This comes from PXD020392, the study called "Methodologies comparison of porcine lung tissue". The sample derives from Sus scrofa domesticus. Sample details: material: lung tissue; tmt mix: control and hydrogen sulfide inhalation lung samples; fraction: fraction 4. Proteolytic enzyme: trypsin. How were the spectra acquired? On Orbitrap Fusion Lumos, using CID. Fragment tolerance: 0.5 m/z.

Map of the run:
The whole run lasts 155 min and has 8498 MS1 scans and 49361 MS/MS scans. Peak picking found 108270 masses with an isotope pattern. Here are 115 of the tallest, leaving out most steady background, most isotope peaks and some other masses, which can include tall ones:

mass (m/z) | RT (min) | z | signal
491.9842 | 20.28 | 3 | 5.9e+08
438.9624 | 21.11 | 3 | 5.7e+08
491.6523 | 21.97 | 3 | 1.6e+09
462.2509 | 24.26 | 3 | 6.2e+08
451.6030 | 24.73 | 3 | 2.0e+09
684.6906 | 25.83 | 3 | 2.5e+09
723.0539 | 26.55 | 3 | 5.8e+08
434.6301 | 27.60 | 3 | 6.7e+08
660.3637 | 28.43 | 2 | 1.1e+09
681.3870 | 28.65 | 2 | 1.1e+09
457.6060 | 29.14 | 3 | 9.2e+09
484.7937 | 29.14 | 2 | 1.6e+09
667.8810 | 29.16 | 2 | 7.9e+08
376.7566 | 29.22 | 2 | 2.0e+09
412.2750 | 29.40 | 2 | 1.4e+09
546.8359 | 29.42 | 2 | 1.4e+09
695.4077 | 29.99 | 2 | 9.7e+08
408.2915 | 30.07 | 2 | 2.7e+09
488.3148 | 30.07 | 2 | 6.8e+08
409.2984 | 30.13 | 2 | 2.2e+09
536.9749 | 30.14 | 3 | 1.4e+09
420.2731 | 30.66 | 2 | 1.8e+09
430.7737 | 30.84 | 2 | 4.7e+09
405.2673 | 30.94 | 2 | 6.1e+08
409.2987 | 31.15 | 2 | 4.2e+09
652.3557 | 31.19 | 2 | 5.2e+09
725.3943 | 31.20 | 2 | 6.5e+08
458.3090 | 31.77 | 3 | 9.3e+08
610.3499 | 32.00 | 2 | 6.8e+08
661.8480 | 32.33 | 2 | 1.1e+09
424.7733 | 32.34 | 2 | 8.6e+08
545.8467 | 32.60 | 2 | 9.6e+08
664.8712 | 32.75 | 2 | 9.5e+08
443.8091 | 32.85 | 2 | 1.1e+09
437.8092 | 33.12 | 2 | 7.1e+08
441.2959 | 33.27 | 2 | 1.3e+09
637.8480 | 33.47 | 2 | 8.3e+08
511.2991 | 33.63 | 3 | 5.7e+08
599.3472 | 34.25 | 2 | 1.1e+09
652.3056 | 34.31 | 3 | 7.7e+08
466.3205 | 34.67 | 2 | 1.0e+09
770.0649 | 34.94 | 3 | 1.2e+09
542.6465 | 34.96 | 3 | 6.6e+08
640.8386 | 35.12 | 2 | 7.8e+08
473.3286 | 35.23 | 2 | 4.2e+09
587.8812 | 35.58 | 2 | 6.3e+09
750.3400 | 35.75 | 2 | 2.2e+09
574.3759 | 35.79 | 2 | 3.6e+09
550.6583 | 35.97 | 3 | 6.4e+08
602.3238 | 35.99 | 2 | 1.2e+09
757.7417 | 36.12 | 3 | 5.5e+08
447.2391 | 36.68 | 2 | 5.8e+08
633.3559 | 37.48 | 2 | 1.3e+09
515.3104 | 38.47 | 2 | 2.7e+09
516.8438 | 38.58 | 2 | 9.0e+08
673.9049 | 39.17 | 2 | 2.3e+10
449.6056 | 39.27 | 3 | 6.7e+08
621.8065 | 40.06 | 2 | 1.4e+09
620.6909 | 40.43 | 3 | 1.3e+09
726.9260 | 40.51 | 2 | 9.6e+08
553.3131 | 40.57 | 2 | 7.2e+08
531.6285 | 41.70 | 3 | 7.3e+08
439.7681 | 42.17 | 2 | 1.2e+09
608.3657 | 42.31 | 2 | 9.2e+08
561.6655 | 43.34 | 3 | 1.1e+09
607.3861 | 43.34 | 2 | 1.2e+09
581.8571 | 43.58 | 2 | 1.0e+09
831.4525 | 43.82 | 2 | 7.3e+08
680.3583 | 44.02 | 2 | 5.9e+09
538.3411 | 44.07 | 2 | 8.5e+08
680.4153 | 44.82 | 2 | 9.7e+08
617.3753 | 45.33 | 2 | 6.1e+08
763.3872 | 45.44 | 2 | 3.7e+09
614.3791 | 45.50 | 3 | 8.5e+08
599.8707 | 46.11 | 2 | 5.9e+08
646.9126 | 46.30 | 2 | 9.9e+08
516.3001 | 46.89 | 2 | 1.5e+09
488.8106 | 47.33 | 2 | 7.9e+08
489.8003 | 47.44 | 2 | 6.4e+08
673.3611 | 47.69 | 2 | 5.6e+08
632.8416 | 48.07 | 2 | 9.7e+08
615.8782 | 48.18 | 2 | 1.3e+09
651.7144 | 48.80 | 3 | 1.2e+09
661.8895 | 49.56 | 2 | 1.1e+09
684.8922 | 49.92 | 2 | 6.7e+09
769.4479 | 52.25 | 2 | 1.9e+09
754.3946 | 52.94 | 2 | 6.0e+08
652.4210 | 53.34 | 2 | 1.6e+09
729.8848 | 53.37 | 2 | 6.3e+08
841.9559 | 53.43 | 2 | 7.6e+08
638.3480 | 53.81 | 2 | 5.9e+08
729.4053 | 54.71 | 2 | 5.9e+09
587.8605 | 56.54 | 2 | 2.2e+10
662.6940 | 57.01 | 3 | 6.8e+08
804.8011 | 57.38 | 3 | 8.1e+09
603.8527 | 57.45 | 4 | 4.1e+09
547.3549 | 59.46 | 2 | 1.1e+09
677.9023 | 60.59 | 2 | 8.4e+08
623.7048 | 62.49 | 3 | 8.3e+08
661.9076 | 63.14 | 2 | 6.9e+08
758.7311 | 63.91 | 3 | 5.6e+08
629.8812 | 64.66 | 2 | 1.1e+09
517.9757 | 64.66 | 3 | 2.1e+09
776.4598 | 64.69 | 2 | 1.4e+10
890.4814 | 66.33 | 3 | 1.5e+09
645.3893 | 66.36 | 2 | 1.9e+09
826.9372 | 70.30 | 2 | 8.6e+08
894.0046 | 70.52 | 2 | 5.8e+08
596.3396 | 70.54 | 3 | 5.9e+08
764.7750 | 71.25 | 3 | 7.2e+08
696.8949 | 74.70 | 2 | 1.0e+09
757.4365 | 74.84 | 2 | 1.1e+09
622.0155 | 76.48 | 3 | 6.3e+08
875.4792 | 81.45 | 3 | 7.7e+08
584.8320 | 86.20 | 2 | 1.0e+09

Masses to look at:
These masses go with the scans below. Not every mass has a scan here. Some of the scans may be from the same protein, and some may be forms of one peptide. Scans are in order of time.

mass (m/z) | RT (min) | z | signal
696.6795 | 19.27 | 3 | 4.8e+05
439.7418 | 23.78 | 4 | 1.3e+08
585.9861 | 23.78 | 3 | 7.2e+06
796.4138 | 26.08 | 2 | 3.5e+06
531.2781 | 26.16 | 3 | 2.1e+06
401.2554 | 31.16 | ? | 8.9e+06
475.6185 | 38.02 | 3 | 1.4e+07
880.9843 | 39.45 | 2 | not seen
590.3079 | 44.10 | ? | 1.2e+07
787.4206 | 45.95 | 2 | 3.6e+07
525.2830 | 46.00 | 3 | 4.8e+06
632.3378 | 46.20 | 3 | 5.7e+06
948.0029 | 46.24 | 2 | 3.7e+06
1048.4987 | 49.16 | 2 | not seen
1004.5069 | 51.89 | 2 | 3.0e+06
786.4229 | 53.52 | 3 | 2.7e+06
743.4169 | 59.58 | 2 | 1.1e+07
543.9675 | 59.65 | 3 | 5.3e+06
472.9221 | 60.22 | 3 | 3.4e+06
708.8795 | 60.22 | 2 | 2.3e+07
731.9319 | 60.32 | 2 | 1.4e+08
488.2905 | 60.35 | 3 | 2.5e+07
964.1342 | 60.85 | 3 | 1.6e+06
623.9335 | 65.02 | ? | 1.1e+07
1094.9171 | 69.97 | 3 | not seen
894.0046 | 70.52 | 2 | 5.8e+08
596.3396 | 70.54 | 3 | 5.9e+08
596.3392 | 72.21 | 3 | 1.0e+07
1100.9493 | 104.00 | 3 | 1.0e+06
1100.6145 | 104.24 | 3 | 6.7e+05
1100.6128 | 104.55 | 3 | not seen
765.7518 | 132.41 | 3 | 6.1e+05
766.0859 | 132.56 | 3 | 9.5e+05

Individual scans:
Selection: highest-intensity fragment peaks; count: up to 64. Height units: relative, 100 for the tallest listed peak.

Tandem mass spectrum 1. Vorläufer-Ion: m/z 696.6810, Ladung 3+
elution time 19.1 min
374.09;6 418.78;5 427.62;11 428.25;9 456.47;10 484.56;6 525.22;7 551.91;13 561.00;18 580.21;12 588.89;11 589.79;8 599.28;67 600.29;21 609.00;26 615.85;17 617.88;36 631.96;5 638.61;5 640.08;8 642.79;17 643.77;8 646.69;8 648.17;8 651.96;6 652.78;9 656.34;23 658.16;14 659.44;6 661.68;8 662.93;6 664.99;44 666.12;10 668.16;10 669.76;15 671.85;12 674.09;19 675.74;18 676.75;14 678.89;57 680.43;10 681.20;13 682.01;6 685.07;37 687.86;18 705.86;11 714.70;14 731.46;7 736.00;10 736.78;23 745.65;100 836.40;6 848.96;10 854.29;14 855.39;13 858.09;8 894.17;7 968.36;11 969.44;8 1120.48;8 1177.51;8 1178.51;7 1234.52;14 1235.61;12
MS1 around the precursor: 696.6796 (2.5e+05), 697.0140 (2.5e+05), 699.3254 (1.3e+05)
Fragment assignments:
m/z 745.65: b17++
m/z 599.28: y6
m/z 617.88: b14++
m/z 609.00: b14-H2O++
m/z 600.29: y6 isotope
m/z 561.00: b12++
m/z 1234.52: b14
m/z 854.29: y9
m/z 551.91: b12-H2O++
m/z 1235.61: b14 isotope
m/z 580.21: b13-H2O++
m/z 968.36: y11
m/z 456.47: y10++
m/z 848.96: b20-H2O++ or y21-H2O++
m/z 1120.48: b12
m/z 1177.51: b13
m/z 969.44: y11 isotope
m/z 1178.51: b13 isotope
m/z 525.22: b11++
m/z 836.40: y9-H2O
m/z 484.56: y11++
Call: [TMT6plex]-GSGTGTTGSGGAGGPGTPGAAQR 0.90
Source protein: Ras-interacting protein 1 (RASIP1, I3LIC8)

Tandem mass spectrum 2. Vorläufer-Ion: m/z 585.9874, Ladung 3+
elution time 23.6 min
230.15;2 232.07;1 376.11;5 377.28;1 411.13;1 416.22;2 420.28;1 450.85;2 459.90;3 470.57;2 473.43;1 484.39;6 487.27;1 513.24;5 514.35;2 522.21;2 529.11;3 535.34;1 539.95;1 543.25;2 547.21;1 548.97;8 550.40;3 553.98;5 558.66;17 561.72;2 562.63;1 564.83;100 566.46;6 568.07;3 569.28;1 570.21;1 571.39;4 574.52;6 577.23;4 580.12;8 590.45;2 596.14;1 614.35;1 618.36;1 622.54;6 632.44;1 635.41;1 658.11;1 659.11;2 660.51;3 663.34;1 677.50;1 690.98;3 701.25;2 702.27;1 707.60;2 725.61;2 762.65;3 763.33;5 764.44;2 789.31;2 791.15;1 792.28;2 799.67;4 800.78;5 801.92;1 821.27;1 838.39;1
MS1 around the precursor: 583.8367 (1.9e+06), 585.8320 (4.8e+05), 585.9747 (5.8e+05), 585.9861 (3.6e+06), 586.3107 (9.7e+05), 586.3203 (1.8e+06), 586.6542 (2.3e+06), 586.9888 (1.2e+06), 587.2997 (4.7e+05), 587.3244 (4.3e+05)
Fragment assignments:
m/z 548.97: b8++
m/z 484.39: b7++
m/z 513.24: y2
m/z 376.11: y1
m/z 690.98: b10++
m/z 459.90: y5++
m/z 543.25: b3
m/z 416.22: a2
m/z 701.25: b5
m/z 514.35: y2 isotope
m/z 377.28: y1 isotope
Call: [TMT6plex]-LTVASHEEM[Oxidation]HK[TMT6plex] 0.99
Source protein: Protein S100-A9 (A0A8D1FV20)

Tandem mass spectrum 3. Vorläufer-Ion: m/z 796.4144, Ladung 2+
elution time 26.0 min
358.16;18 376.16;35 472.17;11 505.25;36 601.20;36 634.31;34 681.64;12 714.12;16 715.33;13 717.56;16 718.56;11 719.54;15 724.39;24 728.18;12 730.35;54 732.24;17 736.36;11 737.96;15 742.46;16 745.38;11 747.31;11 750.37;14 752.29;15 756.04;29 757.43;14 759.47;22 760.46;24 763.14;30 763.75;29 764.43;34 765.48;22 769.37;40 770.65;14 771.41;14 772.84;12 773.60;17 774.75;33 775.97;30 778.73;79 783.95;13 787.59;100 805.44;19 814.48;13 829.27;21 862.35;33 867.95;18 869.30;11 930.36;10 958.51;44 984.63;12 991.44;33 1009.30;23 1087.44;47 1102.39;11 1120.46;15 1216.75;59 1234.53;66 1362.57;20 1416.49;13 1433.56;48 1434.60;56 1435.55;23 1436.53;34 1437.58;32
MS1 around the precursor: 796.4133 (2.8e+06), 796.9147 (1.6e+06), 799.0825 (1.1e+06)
Fragment assignments:
m/z 787.59: prec-H2O++
m/z 1234.53: y8
m/z 730.35: b4
m/z 1087.44: b7
m/z 958.51: b6
m/z 505.25: y2
m/z 601.20: b3
m/z 376.16: y1
m/z 634.31: y3
m/z 991.44: y6
m/z 862.35: y5
m/z 763.14: y4
m/z 829.27: b5
m/z 358.16: b1
m/z 1120.46: y7
m/z 745.38: y4-H2O
m/z 472.17: b2
m/z 1102.39: y7-H2O
Call: [TMT6plex]-QNEEVEEEK[TMT6plex] 0.99
Source protein: Tubulin-specific chaperone C (TBCC, A0A4X1SFI3)

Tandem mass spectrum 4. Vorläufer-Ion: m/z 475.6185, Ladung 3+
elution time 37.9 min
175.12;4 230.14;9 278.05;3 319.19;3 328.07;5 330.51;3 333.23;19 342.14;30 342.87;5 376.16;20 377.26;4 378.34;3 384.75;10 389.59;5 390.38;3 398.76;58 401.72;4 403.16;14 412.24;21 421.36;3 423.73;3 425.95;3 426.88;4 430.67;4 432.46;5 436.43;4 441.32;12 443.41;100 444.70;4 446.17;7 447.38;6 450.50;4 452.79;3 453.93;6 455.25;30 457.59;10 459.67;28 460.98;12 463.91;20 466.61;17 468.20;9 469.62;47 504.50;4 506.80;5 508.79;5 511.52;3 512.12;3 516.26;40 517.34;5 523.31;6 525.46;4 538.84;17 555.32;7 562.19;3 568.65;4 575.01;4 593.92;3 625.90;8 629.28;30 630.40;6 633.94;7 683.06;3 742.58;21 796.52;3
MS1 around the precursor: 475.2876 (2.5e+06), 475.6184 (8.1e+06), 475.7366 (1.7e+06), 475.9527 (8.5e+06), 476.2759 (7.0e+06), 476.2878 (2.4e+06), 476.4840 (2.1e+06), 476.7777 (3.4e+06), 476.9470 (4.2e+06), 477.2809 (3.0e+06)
Fragment assignments:
m/z 398.76: b5++
m/z 469.62: prec-H2O+++
m/z 516.26: y4
m/z 455.25: b6++
m/z 342.14: b4++
m/z 629.28: y5
m/z 538.84: y9-H2O++
m/z 403.16: y3
m/z 468.20: b2
m/z 625.90: b9++
m/z 555.32: b3
m/z 630.40: y5 isotope
m/z 517.34: y4 isotope
m/z 175.12: y1
m/z 796.52: b5
Call: [TMT6plex]-THSQLIIIDR 0.99
Source protein: Pre-mRNA processing factor 38B (A0A8D1A1Q0)

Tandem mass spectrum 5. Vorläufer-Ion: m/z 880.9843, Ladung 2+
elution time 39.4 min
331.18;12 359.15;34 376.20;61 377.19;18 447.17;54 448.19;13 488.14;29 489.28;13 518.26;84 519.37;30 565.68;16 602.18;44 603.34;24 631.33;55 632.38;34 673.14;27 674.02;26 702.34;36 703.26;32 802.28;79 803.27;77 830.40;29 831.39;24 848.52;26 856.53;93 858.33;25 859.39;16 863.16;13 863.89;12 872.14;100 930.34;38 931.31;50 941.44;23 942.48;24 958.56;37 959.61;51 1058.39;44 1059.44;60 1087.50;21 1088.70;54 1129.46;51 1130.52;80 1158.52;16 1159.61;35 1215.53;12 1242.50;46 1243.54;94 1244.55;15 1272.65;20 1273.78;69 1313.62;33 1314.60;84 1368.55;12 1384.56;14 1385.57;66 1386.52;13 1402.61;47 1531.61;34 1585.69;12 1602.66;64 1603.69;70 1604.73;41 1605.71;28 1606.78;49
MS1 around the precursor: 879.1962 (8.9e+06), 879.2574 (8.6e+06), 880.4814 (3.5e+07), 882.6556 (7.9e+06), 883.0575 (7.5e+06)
Fragment assignments:
m/z 518.26: y3
m/z 802.28: b5
m/z 376.20: y1
m/z 631.33: y4
m/z 447.17: y2
m/z 1129.46: b8
m/z 1242.50: b9
m/z 1058.39: b7
m/z 602.18: b3
m/z 930.34: b6
m/z 958.56: y7
m/z 702.34: y5
m/z 359.15: b1
m/z 1313.62: b10
m/z 519.37: y3 isotope
m/z 830.40: y6
m/z 488.14: b2
m/z 673.14: b4
m/z 941.44: y7-NH3
m/z 1087.50: y8
m/z 1272.65: y10
m/z 377.19: y1 isotope
m/z 1158.52: y9
m/z 1384.56: b11
m/z 448.19: y2 isotope
m/z 489.28: b2 isotope
m/z 331.18: a1
Call: [TMT6plex]-EENAEQQALAAK[TMT6plex] at M+1 0.90 or [TMT6plex]-EC[Carbamidomethyl]LAAGSAEGPIK[TMT6plex] 0.05
Source protein: Structural maintenance of chromosomes protein (SMC3, A0A4X1TFF5)

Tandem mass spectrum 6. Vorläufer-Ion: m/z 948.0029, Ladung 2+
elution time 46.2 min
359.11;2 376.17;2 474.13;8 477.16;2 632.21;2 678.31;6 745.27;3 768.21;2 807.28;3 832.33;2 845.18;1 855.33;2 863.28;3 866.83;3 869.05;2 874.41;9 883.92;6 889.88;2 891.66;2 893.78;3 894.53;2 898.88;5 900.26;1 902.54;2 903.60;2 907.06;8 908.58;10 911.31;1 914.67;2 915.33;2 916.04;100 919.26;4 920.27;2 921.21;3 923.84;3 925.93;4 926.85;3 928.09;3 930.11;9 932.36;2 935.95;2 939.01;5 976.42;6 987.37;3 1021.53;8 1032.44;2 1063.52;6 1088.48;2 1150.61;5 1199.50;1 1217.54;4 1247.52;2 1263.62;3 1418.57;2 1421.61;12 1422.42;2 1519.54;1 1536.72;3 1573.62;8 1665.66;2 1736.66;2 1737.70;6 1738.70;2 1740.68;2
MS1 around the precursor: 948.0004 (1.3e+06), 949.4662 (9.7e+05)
Fragment assignments:
m/z 1421.61: y11
m/z 908.58: y6
m/z 874.41: b6
m/z 474.13: b2
m/z 1021.53: y7
m/z 678.31: y4
m/z 1150.61: y8
m/z 939.01: prec-H2O++
m/z 1217.54: b9
m/z 987.37: b7
m/z 1536.72: y12
m/z 745.27: b5
m/z 807.28: y5
m/z 1263.62: y9
m/z 376.17: y1
m/z 1088.48: b8
m/z 632.21: b4
m/z 1422.42: y11 isotope
m/z 1418.57: b11
m/z 1199.50: b9-H2O
Call: [TMT6plex]-EDGTLELTESNTK[TMT6plex] 0.99
Source protein: Protein 4.2 (A0A8D1MWJ5)

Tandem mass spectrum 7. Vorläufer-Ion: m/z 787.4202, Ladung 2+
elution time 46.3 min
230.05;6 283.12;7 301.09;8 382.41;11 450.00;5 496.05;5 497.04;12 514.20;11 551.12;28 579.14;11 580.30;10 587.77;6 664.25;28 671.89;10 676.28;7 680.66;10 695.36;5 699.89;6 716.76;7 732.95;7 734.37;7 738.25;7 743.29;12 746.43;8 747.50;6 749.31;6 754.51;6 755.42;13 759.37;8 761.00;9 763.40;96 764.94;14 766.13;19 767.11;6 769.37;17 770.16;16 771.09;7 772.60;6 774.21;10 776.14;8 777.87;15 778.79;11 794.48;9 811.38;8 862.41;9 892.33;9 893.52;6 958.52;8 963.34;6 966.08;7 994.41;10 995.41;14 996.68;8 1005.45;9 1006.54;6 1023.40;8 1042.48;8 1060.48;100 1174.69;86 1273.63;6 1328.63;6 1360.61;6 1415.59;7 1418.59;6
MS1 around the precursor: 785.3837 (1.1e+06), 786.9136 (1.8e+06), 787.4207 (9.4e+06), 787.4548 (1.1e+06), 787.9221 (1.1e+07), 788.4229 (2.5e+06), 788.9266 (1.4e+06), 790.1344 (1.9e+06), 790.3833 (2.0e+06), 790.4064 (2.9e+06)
Fragment assignments:
m/z 1060.48: y10
m/z 763.40: y7
m/z 1174.69: y11
m/z 664.25: y6
m/z 551.12: y5
m/z 497.04: b5-NH3
m/z 514.20: b5
m/z 382.41: y7++
m/z 892.33: b9-H2O
m/z 862.41: y8
m/z 1005.45: b10-H2O
m/z 811.38: b8
m/z 1042.48: y10-H2O
m/z 301.09: b3
m/z 1023.40: b10
m/z 746.43: y7-NH3
m/z 283.12: b3-H2O
m/z 1273.63: y12
m/z 1360.61: y13
m/z 963.34: y9
m/z 587.77: y11++
m/z 695.36: b7-NH3
m/z 496.05: b5-H2O
m/z 450.00: y4
Call: VNSVNPTVVLTAM[Oxidation]GR 0.99
Source protein: Carbonyl reductase [NADPH] 2 (CBR2, Q29529)

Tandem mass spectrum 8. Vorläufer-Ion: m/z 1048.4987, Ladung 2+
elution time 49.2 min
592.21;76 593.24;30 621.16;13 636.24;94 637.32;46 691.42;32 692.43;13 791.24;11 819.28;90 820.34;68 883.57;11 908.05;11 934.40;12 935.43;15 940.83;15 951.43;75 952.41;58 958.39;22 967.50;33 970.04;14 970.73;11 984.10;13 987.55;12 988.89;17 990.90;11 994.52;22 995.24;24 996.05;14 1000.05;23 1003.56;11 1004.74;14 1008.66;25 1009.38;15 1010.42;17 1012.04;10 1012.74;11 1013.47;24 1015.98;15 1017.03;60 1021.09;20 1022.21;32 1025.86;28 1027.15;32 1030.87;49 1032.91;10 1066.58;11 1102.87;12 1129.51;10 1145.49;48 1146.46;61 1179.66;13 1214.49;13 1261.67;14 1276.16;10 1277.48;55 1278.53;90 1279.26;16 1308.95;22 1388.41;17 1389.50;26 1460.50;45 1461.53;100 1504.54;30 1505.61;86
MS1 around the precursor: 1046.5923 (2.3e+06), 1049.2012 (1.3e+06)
Fragment assignments:
m/z 636.24: y5
m/z 819.28: b5
m/z 592.21: b3
m/z 951.43: y8
m/z 1277.48: y11
m/z 1145.49: b8
m/z 637.32: y5 isotope
m/z 1460.50: b11
m/z 691.42: b4
m/z 1504.54: y13
m/z 593.24: b3 isotope
m/z 1013.47: b7-NH3
m/z 692.43: b4 isotope
m/z 934.40: y8-NH3
m/z 1066.58: y9
m/z 791.24: a5
Call: [TMT6plex]-SC[Carbamidomethyl]DVQPNDTVDALYNR 0.90
Source protein: formyltetrahydrofolate dehydrogenase (A0A480RJA2)

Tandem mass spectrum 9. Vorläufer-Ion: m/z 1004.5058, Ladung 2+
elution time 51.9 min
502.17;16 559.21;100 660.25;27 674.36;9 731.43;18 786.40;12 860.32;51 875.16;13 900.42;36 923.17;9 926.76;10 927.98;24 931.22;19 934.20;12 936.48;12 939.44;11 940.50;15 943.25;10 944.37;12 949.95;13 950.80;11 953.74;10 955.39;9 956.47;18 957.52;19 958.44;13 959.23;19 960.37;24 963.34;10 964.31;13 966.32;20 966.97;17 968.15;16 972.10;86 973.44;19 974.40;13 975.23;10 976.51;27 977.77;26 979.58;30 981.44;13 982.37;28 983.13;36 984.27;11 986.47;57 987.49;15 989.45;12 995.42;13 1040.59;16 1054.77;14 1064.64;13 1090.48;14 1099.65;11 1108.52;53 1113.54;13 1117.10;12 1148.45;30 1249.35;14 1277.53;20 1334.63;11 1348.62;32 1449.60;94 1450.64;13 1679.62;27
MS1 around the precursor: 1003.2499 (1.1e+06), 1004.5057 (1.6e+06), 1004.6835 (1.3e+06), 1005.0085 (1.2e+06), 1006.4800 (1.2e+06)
Fragment assignments:
m/z 559.21: y5
m/z 1449.60: b11
m/z 1108.52: b8
m/z 860.32: b6
m/z 900.42: y8
m/z 1348.62: y12
m/z 1148.45: y10
m/z 1679.62: y15
m/z 660.25: b4
m/z 1277.53: y11
m/z 731.43: b5
m/z 1090.48: b8-H2O
m/z 1450.64: b11 isotope
m/z 995.42: prec-H2O++
m/z 989.45: b7-H2O
m/z 1334.63: b10
m/z 674.36: y6
Call: [TMT6plex]-VTTEAEFTPEDSPSIR 0.90
Source protein: Phosphoinositide 3-kinase adapter protein 1 (PIK3AP1, A0A4X1UFQ3)

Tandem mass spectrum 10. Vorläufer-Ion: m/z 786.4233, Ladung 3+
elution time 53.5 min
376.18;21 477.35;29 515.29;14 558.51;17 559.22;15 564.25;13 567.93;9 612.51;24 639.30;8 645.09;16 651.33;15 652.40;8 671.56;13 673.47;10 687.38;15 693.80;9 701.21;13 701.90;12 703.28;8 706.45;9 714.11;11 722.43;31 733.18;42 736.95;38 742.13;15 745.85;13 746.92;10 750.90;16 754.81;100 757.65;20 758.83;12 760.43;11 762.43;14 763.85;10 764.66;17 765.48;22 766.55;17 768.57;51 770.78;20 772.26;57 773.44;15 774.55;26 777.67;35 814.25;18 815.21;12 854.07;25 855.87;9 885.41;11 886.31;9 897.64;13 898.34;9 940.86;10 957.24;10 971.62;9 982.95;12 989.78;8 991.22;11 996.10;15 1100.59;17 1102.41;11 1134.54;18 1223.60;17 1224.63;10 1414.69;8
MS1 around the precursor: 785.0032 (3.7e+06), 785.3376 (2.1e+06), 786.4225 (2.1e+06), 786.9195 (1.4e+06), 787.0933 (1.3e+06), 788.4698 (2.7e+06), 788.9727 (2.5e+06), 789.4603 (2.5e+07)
Fragment assignments:
m/z 772.26: b13++
m/z 736.95: b12++
m/z 477.35: y2
m/z 854.07: b14++
m/z 612.51: y10++
m/z 376.18: y1
m/z 1134.54: b8
m/z 814.25: y5
m/z 1223.60: y10
m/z 645.09: b10++
m/z 651.33: y4
m/z 897.64: b15++
m/z 701.21: b11++
m/z 564.25: y3
m/z 885.41: y6
m/z 940.86: b16++
m/z 1224.63: y10 isotope
m/z 693.80: y11++
m/z 567.93: b8++
m/z 652.40: y4 isotope
Call: [TMT6plex]-SMVSHVTYPGLAAYSSTK[TMT6plex] 0.99
Source protein: Carbonyl reductase [NADPH] 2 (CBR2, Q29529)

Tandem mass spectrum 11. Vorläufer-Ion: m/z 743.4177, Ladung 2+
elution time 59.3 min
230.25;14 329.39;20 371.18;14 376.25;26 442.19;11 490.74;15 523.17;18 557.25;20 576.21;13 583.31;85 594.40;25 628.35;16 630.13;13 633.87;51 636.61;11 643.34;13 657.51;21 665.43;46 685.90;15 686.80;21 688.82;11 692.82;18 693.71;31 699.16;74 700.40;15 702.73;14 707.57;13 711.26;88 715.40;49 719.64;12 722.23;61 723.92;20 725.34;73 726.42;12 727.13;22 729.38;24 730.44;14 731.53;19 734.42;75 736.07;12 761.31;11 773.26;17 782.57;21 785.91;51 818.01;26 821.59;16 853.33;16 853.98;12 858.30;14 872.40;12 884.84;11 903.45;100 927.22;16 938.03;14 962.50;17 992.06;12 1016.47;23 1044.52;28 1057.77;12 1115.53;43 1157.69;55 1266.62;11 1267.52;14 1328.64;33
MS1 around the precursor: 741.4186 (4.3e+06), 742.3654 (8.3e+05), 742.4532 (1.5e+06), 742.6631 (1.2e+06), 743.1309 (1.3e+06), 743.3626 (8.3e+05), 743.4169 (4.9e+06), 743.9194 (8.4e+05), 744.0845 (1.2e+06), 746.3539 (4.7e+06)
Fragment assignments:
m/z 903.45: b6
m/z 583.31: y5
m/z 734.42: prec-H2O++
m/z 1157.69: y10
m/z 1115.53: b8
m/z 1044.52: y9
m/z 1016.47: b7
m/z 628.35: b4
m/z 858.30: y7
m/z 371.18: y3
m/z 442.19: b2
Call: [TMT6plex]-VLGEC[Carbamidomethyl]DLVPVR 0.99
Source protein: Protein 4.2 (A0A8D1MWJ5)

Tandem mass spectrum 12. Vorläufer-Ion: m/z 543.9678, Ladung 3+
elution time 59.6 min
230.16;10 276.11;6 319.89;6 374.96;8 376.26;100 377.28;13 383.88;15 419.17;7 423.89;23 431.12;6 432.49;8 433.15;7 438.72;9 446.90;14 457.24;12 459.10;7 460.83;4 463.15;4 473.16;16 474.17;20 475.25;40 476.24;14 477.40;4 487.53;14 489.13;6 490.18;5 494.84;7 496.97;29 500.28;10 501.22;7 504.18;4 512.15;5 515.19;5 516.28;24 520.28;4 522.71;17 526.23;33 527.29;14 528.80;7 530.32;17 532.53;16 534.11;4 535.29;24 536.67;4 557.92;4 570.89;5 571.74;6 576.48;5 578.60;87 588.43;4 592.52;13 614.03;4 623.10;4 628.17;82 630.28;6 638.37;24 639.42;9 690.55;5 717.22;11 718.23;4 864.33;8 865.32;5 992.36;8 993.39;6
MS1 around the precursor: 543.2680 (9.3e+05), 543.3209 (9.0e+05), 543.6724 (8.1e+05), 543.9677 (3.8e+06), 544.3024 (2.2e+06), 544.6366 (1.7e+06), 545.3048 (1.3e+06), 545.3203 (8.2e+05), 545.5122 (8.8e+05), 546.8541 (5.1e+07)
Fragment assignments:
m/z 376.26: y1
m/z 578.60: b8++
m/z 628.17: b9++
m/z 475.25: y2
m/z 496.97: b7++
m/z 638.37: y3
m/z 423.89: b6-H2O++
m/z 383.88: y4++
m/z 476.24: y2 isotope
m/z 377.28: y1 isotope
m/z 457.24: y5++ or y2-H2O
m/z 717.22: b5
m/z 639.42: y3 isotope
m/z 992.36: b7
m/z 864.33: b6
m/z 489.13: a3
m/z 630.28: b4
m/z 993.39: b7 isotope
m/z 865.32: b6 isotope
m/z 718.23: b5 isotope
Call: [TMT6plex]-N[Deamidated]GDLSFQYVK[TMT6plex] 0.75
Source protein: Glucosamine-6-phosphate isomerase (GNPDA1, A0A8D1P903), if the peptide is right

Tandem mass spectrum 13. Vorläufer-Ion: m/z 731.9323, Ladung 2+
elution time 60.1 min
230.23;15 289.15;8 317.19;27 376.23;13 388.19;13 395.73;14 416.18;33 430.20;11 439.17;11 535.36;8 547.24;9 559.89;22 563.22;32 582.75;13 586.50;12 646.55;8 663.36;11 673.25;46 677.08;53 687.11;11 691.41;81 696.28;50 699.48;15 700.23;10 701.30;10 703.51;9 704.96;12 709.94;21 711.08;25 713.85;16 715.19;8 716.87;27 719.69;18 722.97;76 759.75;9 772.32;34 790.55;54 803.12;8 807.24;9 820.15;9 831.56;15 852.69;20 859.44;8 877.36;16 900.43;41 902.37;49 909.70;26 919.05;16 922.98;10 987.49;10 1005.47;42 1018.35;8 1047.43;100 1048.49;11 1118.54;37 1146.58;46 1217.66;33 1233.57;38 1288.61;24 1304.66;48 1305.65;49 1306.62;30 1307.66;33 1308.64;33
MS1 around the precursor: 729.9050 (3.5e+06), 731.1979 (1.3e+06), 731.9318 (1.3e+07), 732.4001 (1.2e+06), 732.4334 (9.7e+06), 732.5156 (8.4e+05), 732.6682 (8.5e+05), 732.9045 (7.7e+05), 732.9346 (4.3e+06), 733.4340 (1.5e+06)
Fragment assignments:
m/z 1047.43: y9
m/z 691.41: b4
m/z 722.97: prec-H2O++
m/z 1146.58: y10
m/z 673.25: y6
m/z 1005.47: b7
m/z 900.43: y8
m/z 1118.54: b8
m/z 772.32: y7
m/z 1217.66: b9
m/z 416.18: b2
m/z 563.22: b3
m/z 317.19: b1
m/z 1288.61: b10
m/z 877.36: b6
m/z 388.19: a2
m/z 1048.49: y9 isotope
m/z 663.36: a4
m/z 987.49: b7-H2O
m/z 535.36: a3
m/z 289.15: a1
m/z 859.44: b6-H2O
Call: [TMT6plex]-SVFQVSQIVAR 0.99
Source protein: Carbonyl reductase [NADPH] 2 (CBR2, Q29529)

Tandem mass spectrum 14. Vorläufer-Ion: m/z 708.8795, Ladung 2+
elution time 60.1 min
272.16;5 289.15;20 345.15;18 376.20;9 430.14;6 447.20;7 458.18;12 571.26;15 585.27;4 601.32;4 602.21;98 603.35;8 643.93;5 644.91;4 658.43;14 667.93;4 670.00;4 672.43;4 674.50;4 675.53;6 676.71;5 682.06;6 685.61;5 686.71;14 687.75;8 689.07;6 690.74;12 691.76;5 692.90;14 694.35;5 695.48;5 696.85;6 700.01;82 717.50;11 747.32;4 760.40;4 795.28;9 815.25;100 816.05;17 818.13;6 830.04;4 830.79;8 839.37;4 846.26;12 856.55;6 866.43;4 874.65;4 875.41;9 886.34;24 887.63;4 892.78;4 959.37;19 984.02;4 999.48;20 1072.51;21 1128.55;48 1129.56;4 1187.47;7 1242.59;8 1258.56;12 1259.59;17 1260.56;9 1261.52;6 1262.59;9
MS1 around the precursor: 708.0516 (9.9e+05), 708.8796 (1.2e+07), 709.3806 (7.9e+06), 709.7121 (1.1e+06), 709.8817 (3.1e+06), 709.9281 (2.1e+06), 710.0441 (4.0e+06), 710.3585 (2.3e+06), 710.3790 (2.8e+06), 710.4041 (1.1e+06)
Fragment assignments:
m/z 815.25: b5
m/z 602.21: y5
m/z 700.01: prec-H2O++
m/z 1128.55: b8
m/z 886.34: b6
m/z 1072.51: y9
m/z 289.15: y2
m/z 999.48: b7
m/z 959.37: y8
m/z 345.15: b1
m/z 571.26: b3
m/z 458.18: b2
m/z 846.26: y7
m/z 1242.59: b9
m/z 603.35: y5 isotope
m/z 430.14: a2
m/z 672.43: a4
m/z 585.27: y5-NH3
m/z 1129.56: b8 isotope
Call: [TMT6plex]-DILEDAIENR 0.99
Source protein: Pre-mRNA processing factor 38B (A0A8D1A1Q0)

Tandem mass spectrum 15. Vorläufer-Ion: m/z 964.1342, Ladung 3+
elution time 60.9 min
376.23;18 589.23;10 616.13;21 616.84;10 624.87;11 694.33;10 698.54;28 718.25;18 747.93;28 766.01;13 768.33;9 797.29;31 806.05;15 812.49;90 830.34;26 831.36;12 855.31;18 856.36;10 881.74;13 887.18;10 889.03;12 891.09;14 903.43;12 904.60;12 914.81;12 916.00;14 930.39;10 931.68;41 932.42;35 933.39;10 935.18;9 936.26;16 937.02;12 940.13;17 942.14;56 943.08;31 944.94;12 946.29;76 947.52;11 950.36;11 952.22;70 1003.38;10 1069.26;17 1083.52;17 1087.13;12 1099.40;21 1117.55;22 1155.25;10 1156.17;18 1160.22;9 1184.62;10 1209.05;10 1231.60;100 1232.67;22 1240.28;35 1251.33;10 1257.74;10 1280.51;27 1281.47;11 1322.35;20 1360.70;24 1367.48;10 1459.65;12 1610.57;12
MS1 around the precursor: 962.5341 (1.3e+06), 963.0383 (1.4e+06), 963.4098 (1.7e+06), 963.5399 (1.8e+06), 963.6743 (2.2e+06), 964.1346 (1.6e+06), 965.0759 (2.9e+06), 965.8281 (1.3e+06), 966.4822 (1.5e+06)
Fragment assignments:
m/z 797.29: b12++
m/z 1280.51: b9
m/z 1117.55: b8
m/z 1099.40: b8-H2O
m/z 855.31: y7
m/z 1083.52: y9
m/z 806.05: y14++
m/z 904.60: b14++
m/z 944.94: y16++
m/z 1610.57: y14
m/z 950.36: y8-H2O
m/z 1281.47: b9 isotope
m/z 1251.33: b20++
m/z 1003.38: b7
m/z 856.36: y7 isotope
m/z 1209.05: y21++
m/z 768.33: y6
Call: [TMT6plex]-DEGEETLNYPDTTIDLSHLQSQR 0.90
Source protein: Ribosome quality control complex subunit NEMF (NEMF, A0A4X1SI25)

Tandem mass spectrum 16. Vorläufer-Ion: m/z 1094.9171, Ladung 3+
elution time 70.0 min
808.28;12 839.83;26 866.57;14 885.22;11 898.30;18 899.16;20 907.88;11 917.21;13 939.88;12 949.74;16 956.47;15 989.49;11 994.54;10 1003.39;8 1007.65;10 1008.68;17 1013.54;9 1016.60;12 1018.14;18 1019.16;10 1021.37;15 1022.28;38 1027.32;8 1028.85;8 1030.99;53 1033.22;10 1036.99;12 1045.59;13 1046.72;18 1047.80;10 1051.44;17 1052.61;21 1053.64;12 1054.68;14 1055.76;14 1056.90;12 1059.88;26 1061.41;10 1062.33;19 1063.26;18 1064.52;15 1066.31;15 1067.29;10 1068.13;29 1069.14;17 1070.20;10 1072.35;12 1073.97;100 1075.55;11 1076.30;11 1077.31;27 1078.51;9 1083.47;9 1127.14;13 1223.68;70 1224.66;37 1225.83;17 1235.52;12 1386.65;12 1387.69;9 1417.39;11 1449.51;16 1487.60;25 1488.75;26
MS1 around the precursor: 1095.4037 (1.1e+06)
Fragment assignments:
m/z 1223.68: y10
m/z 1030.99: b18++
m/z 1224.66: y10 isotope
m/z 1488.75: y12 isotope
m/z 1487.60: y12
m/z 1052.61: b9
m/z 1449.51: y26++
m/z 956.47: y7
m/z 1053.64: b9 isotope
m/z 1386.65: y11
m/z 1387.69: y11 isotope
Call: [TMT6plex]-GVPGSIVNVSSM[Oxidation]VSHVTYPGLAAYSSTK[TMT6plex] 0.90
Source protein: Carbonyl reductase [NADPH] 2 (CBR2, Q29529)

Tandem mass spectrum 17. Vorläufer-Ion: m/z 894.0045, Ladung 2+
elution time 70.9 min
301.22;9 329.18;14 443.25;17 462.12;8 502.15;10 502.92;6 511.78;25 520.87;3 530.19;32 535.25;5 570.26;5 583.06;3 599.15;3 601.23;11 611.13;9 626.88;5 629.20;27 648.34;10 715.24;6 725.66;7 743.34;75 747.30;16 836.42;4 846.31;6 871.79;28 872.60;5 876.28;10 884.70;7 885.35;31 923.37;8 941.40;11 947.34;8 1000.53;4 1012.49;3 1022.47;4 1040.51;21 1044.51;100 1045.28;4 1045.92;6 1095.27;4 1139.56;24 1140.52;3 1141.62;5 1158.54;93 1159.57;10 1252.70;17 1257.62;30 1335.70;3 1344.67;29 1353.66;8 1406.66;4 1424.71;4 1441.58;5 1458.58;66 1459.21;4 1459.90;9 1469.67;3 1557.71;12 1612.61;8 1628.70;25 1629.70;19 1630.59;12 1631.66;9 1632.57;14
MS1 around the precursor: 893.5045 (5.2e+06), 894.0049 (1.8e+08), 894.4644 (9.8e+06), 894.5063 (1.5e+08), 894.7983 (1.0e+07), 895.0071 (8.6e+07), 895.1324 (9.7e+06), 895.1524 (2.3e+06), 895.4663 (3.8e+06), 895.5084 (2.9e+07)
Fragment assignments:
m/z 1044.51: y10
m/z 1158.54: y11
m/z 743.34: b5
m/z 1458.58: y14
m/z 530.19: b3
m/z 885.35: prec-H2O++
m/z 1257.62: y12
m/z 1344.67: y13
m/z 629.20: b4 or y12++
m/z 1139.56: b9
m/z 1040.51: b8
m/z 1252.70: b10
m/z 443.25: b2
m/z 747.30: y7
m/z 329.18: b1
m/z 601.23: a4
m/z 941.40: b7
m/z 648.34: y6
m/z 1159.57: y11 isotope
m/z 502.15: a3
m/z 301.22: a1
m/z 1353.66: b11
m/z 923.37: b7-H2O
m/z 947.34: y9
m/z 846.31: y8
m/z 715.24: a5
m/z 1441.58: y14-NH3
m/z 1141.62: y11-NH3
m/z 535.25: y5
m/z 1406.66: b12-H2O
m/z 1022.47: b8-H2O
m/z 1424.71: b12
m/z 1012.49: a8
m/z 1335.70: b11-H2O
Call: [TMT6plex]-VNSVNPTVVLTAMGR 0.99
Source protein: Carbonyl reductase [NADPH] 2 (CBR2, Q29529)

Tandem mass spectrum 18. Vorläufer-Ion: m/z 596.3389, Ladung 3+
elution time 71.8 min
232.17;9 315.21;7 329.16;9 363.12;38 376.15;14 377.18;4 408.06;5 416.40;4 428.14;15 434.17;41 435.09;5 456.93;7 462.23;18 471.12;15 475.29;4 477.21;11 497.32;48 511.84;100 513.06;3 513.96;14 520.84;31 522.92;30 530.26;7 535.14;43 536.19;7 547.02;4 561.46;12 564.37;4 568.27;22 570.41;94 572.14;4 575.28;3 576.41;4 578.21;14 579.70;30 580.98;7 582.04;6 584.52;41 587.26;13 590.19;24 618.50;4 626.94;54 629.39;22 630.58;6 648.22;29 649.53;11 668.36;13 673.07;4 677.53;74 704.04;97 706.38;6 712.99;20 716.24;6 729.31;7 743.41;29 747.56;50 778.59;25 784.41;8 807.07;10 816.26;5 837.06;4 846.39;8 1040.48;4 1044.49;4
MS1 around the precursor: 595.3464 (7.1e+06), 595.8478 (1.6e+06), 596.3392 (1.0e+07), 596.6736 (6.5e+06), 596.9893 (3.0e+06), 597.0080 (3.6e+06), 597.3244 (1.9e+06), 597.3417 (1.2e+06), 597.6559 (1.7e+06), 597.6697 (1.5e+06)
Same neutral mass as scan 17, in a different charge state. Recurring here: scan 17's b3, b5, b8, y5, y6, y7, y8 and y10.
Fragment assignments:
m/z 511.84: b8-H2O++
m/z 704.04: b12-H2O++
m/z 570.41: b9++
m/z 677.53: b11++
m/z 626.94: b10++
m/z 747.56: y7
m/z 535.14: y5
m/z 434.17: y4
m/z 363.12: y3
m/z 520.84: b8++
m/z 579.70: y11++
m/z 522.92: y10++
m/z 648.22: y6
m/z 743.41: b5
m/z 778.59: b13++
m/z 629.39: b4 or y12++
m/z 712.99: b12++
m/z 462.23: b7-H2O++
m/z 471.12: b7++
m/z 513.96: y10-H2O++
m/z 668.36: b11-H2O++
m/z 561.46: b9-H2O++
m/z 807.07: b14++
m/z 232.17: y2
m/z 329.16: b1
m/z 846.39: y8
m/z 530.26: b3
m/z 536.19: y5 isotope
m/z 435.09: y4 isotope
m/z 1040.48: b8
m/z 673.07: y13++
m/z 1044.49: y10
Call: [TMT6plex]-VNSVNPTVVLTAMGR 0.99
Source protein: Carbonyl reductase [NADPH] 2 (CBR2, Q29529)

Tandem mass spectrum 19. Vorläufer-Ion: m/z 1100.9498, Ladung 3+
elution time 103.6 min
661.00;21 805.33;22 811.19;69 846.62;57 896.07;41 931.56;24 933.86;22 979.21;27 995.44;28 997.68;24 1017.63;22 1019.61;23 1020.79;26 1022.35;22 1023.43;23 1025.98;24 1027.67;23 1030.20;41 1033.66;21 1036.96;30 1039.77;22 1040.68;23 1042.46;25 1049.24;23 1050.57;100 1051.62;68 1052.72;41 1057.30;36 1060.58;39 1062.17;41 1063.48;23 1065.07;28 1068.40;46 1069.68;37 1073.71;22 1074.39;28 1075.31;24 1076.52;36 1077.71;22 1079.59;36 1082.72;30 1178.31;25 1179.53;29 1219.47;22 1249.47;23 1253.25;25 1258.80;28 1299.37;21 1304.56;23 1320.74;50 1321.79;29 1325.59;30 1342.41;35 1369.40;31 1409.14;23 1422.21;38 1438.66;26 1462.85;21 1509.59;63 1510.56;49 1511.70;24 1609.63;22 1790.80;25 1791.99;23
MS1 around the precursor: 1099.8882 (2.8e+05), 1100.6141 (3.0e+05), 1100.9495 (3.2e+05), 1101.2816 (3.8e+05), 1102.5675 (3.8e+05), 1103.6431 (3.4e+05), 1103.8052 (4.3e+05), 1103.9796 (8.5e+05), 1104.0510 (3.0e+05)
Fragment assignments:
m/z 1050.57: y7
m/z 811.19: b15++
m/z 1051.62: y7 isotope
m/z 1509.59: y11
m/z 846.62: b16++
m/z 1320.74: b12
m/z 1510.56: y11 isotope
m/z 896.07: b17++
m/z 1325.59: y9
m/z 1321.79: b12 isotope
m/z 995.44: b9
m/z 979.21: b19-H2O++
m/z 1438.66: y10
m/z 1790.80: b17
m/z 931.56: b18++
m/z 1791.99: b17 isotope
m/z 1304.56: b24++
m/z 1462.85: b27++
Call: [TMT6plex]-ALGGVGPVDLLVN[Deamidated]NAAVALM[Oxidation]QPFLDTTK[TMT6plex] at M+1 0.30 or [TMT6plex]-ALGGVGPVDLLVNN[Deamidated]AAVALM[Oxidation]QPFLDTTK[TMT6plex] at M+1 0.30
Source protein: Carbonyl reductase [NADPH] 2 (CBR2, Q29529), if the peptide is right

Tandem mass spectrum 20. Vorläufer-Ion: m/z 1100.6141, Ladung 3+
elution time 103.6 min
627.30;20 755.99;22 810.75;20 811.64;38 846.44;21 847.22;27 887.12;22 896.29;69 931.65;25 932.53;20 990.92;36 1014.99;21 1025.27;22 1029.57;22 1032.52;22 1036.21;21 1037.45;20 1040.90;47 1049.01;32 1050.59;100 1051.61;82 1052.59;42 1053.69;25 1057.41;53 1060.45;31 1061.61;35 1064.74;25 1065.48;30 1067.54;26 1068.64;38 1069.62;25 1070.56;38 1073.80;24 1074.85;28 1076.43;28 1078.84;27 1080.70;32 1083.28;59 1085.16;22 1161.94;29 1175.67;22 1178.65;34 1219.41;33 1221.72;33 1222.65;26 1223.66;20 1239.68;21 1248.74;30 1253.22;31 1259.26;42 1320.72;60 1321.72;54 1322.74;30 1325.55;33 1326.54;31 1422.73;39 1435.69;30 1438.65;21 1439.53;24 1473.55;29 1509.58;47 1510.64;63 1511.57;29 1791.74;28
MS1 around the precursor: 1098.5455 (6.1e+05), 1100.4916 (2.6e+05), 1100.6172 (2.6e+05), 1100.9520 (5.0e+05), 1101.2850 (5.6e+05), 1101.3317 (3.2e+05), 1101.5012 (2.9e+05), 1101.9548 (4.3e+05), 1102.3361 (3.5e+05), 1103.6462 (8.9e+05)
Fragment assignments:
m/z 1050.59: y7
m/z 1051.61: y7 isotope
m/z 896.29: b17++
m/z 1320.72: b12
m/z 1321.72: b12 isotope
m/z 990.92: y16++
m/z 1061.61: b20++
m/z 1178.65: y8
m/z 1325.55: y9
m/z 1221.72: b11
m/z 1326.54: y9 isotope
m/z 1435.69: b13
m/z 1222.65: b11 isotope
m/z 931.65: b18++
m/z 1032.52: y7-H2O
m/z 887.12: b17-H2O++
m/z 1438.65: y10
m/z 846.44: b16++
m/z 810.75: b15++
m/z 627.30: b5
Call: [TMT6plex]-ALGGVGPVDLLVN[Deamidated]NAAVALM[Oxidation]QPFLDTTK[TMT6plex] 0.50 or [TMT6plex]-ALGGVGPVDLLVNN[Deamidated]AAVALM[Oxidation]QPFLDTTK[TMT6plex] 0.30
Source protein: Carbonyl reductase [NADPH] 2 (CBR2, Q29529), if the peptide is right

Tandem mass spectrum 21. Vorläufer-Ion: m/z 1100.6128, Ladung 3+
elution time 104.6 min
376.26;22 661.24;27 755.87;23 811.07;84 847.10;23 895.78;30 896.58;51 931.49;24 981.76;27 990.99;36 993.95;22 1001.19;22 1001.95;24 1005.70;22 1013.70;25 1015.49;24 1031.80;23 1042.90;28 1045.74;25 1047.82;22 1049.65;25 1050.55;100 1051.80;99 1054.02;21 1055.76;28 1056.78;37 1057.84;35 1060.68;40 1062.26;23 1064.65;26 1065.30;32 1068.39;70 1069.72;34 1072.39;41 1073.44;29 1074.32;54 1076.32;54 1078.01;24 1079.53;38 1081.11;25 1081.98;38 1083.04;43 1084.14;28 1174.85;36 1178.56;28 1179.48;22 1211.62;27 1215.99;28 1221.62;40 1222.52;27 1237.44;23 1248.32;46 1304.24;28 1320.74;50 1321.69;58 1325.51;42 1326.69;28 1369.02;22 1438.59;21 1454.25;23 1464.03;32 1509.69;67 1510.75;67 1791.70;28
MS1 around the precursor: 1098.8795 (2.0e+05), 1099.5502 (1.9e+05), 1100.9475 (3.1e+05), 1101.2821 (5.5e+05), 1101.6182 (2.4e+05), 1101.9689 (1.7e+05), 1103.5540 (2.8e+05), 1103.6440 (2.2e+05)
Fragment assignments:
m/z 1050.55: y7
m/z 811.07: b15++
m/z 1510.75: y11 isotope
m/z 1509.69: y11
m/z 1320.74: b12
m/z 1325.51: y9
m/z 1221.62: b11
m/z 990.99: y16++
m/z 895.78: b17++
m/z 1326.69: y9 isotope
m/z 1304.24: b24++
m/z 1178.56: y8
m/z 1222.52: b11 isotope
m/z 931.49: b18++
m/z 376.26: y1
m/z 1179.48: y8 isotope
m/z 1438.59: y10
Call: [TMT6plex]-ALGGVGPVDLLVNN[Deamidated]AAVALM[Oxidation]QPFLDTTK[TMT6plex] 0.40 or [TMT6plex]-ALGGVGPVDLLVN[Deamidated]NAAVALM[Oxidation]QPFLDTTK[TMT6plex] 0.35
Source protein: Carbonyl reductase [NADPH] 2 (CBR2, Q29529), if the peptide is right

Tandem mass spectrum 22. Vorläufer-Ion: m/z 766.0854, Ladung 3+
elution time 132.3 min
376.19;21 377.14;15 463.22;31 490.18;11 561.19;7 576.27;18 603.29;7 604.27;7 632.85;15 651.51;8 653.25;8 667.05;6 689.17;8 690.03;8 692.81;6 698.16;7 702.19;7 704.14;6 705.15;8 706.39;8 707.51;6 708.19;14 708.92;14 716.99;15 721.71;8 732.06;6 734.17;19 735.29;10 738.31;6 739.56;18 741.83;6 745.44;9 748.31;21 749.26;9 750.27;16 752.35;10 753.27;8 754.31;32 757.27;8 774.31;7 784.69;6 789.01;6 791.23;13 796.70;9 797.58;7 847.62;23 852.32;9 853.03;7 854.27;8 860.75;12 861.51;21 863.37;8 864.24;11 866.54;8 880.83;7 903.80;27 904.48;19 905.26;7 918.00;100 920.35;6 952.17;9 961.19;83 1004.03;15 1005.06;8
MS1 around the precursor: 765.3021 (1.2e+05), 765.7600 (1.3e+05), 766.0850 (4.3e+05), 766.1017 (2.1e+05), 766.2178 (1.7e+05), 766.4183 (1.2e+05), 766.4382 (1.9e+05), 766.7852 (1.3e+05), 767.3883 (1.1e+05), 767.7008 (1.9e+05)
Fragment assignments:
m/z 903.80: b14++
m/z 750.27: y6
m/z 716.99: b11++
m/z 490.18: y4
m/z 863.37: y7
m/z 603.29: y5
m/z 920.35: b6
Call: [TMT6plex]-FAEVEDVVNSILFLLSDR at M+1 0.55 or [TMT6plex]-FYHPEK[TMT6plex]EDGMLNK[TMT6plex] at M+1 0.10
Source protein: Carbonyl reductase [NADPH] 2 (CBR2, Q29529), if the peptide is right

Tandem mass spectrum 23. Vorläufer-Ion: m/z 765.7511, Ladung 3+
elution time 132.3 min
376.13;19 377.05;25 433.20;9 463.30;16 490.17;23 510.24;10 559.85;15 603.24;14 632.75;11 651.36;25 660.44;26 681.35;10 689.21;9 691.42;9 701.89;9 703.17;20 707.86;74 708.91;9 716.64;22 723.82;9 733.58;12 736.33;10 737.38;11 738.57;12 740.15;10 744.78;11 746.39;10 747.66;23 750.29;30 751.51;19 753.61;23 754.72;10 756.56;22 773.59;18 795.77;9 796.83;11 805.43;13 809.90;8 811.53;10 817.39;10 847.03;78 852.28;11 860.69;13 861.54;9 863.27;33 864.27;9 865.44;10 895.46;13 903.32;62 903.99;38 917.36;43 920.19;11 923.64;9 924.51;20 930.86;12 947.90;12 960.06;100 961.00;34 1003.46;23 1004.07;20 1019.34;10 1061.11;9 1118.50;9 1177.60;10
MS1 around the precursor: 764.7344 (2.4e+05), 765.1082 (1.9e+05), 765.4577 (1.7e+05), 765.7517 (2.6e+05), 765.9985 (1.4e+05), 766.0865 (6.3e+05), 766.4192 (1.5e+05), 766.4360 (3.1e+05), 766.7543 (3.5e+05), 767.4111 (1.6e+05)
Fragment assignments:
m/z 960.06: y17++ or b15++
m/z 847.03: b13++
m/z 707.86: b11-H2O++
m/z 903.32: b14++
m/z 863.27: y7
m/z 750.29: y6
m/z 660.44: b10++
m/z 651.36: b10-H2O++
m/z 377.05: y3
m/z 490.17: y4
m/z 1003.46: b16++
m/z 924.51: y16++
m/z 773.59: b12++
m/z 603.24: y5
m/z 1177.60: y10
m/z 1019.34: b7
m/z 864.27: y7 isotope
m/z 1118.50: b8
m/z 1061.11: b17++
Call: [TMT6plex]-FAEVEDVVNSILFLLSDR 0.99
Source protein: Carbonyl reductase [NADPH] 2 (CBR2, Q29529)

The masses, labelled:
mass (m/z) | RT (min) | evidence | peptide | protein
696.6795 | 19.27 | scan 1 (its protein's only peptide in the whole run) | [TMT6plex]-GSGTGTTGSGGAGGPGTPGAAQR | RASIP1 (rests on one peptide)
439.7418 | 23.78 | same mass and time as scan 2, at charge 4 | [TMT6plex]-LTVASHEEM[Oxidation]HK[TMT6plex] | Protein S100-A9 (A0A8D1FV20)
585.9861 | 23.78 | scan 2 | [TMT6plex]-LTVASHEEM[Oxidation]HK[TMT6plex] | Protein S100-A9 (A0A8D1FV20)
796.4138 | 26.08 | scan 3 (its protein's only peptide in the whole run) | [TMT6plex]-QNEEVEEEK[TMT6plex] | TBCC (rests on one peptide)
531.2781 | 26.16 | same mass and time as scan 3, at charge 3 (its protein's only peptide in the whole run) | [TMT6plex]-QNEEVEEEK[TMT6plex] | TBCC (rests on one peptide)
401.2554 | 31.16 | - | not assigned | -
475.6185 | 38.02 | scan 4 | [TMT6plex]-THSQLIIIDR | Pre-mRNA processing factor 38B (A0A8D1A1Q0)
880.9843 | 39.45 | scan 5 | [TMT6plex]-EENAEQQALAAK[TMT6plex] at M+1 | SMC3
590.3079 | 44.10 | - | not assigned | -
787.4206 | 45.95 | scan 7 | VNSVNPTVVLTAM[Oxidation]GR | CBR2
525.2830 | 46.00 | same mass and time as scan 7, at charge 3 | VNSVNPTVVLTAM[Oxidation]GR | CBR2
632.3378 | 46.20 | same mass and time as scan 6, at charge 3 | [TMT6plex]-EDGTLELTESNTK[TMT6plex] | Protein 4.2 (A0A8D1MWJ5)
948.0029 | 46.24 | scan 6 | [TMT6plex]-EDGTLELTESNTK[TMT6plex] | Protein 4.2 (A0A8D1MWJ5)
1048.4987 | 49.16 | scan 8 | [TMT6plex]-SC[Carbamidomethyl]DVQPNDTVDALYNR | formyltetrahydrofolate dehydrogenase (A0A480RJA2)
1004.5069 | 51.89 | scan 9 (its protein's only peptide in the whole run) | [TMT6plex]-VTTEAEFTPEDSPSIR | PIK3AP1 (rests on one peptide)
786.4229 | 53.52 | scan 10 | [TMT6plex]-SMVSHVTYPGLAAYSSTK[TMT6plex] | CBR2
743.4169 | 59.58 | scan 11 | [TMT6plex]-VLGEC[Carbamidomethyl]DLVPVR | Protein 4.2 (A0A8D1MWJ5)
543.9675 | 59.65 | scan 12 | [TMT6plex]-N[Deamidated]GDLSFQYVK[TMT6plex] (uncertain) | GNPDA1, if the peptide is right
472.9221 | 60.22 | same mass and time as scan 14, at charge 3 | [TMT6plex]-DILEDAIENR | Pre-mRNA processing factor 38B (A0A8D1A1Q0)
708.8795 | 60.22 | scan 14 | [TMT6plex]-DILEDAIENR | Pre-mRNA processing factor 38B (A0A8D1A1Q0)
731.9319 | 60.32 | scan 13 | [TMT6plex]-SVFQVSQIVAR | CBR2
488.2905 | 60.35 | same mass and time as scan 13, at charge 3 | [TMT6plex]-SVFQVSQIVAR | CBR2
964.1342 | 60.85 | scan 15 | [TMT6plex]-DEGEETLNYPDTTIDLSHLQSQR | NEMF
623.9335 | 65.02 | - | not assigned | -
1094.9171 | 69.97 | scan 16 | [TMT6plex]-GVPGSIVNVSSM[Oxidation]VSHVTYPGLAAYSSTK[TMT6plex] | CBR2
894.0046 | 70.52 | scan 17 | [TMT6plex]-VNSVNPTVVLTAMGR | CBR2
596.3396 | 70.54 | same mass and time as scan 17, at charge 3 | [TMT6plex]-VNSVNPTVVLTAMGR | CBR2
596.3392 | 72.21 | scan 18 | [TMT6plex]-VNSVNPTVVLTAMGR | CBR2
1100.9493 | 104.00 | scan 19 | [TMT6plex]-ALGGVGPVDLLVN[Deamidated]NAAVALM[Oxidation]QPFLDTTK[TMT6plex] at M+1 (only a guess) | CBR2, if the peptide is right
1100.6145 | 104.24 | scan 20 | [TMT6plex]-ALGGVGPVDLLVN[Deamidated]NAAVALM[Oxidation]QPFLDTTK[TMT6plex] (uncertain) | CBR2, if the peptide is right
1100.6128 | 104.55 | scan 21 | [TMT6plex]-ALGGVGPVDLLVNN[Deamidated]AAVALM[Oxidation]QPFLDTTK[TMT6plex] (only a guess) | CBR2, if the peptide is right
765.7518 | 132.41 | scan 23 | [TMT6plex]-FAEVEDVVNSILFLLSDR | CBR2
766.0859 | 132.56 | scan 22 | [TMT6plex]-FAEVEDVVNSILFLLSDR at M+1 (uncertain) | CBR2, if the peptide is right

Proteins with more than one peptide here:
- Scans 4 and 14: 2 peptides of Pre-mRNA processing factor 38B (A0A8D1A1Q0). These scans cover residues 614-623 and 863-872 of its 976 residues.
- Scans 6 and 11: 2 peptides of Protein 4.2 (A0A8D1MWJ5). These scans cover residues 358-368 and 399-411 of its 688 residues.
- Scans 7, 10, 13, 16, 17, 18 and 23: 5 peptides of Carbonyl reductase [NADPH] 2 (CBR2, Q29529). These scans cover residues 110-120, 126-153, 174-188 and 209-226 of its 244 residues. Scans 19, 20, 21 and 22 may belong here too.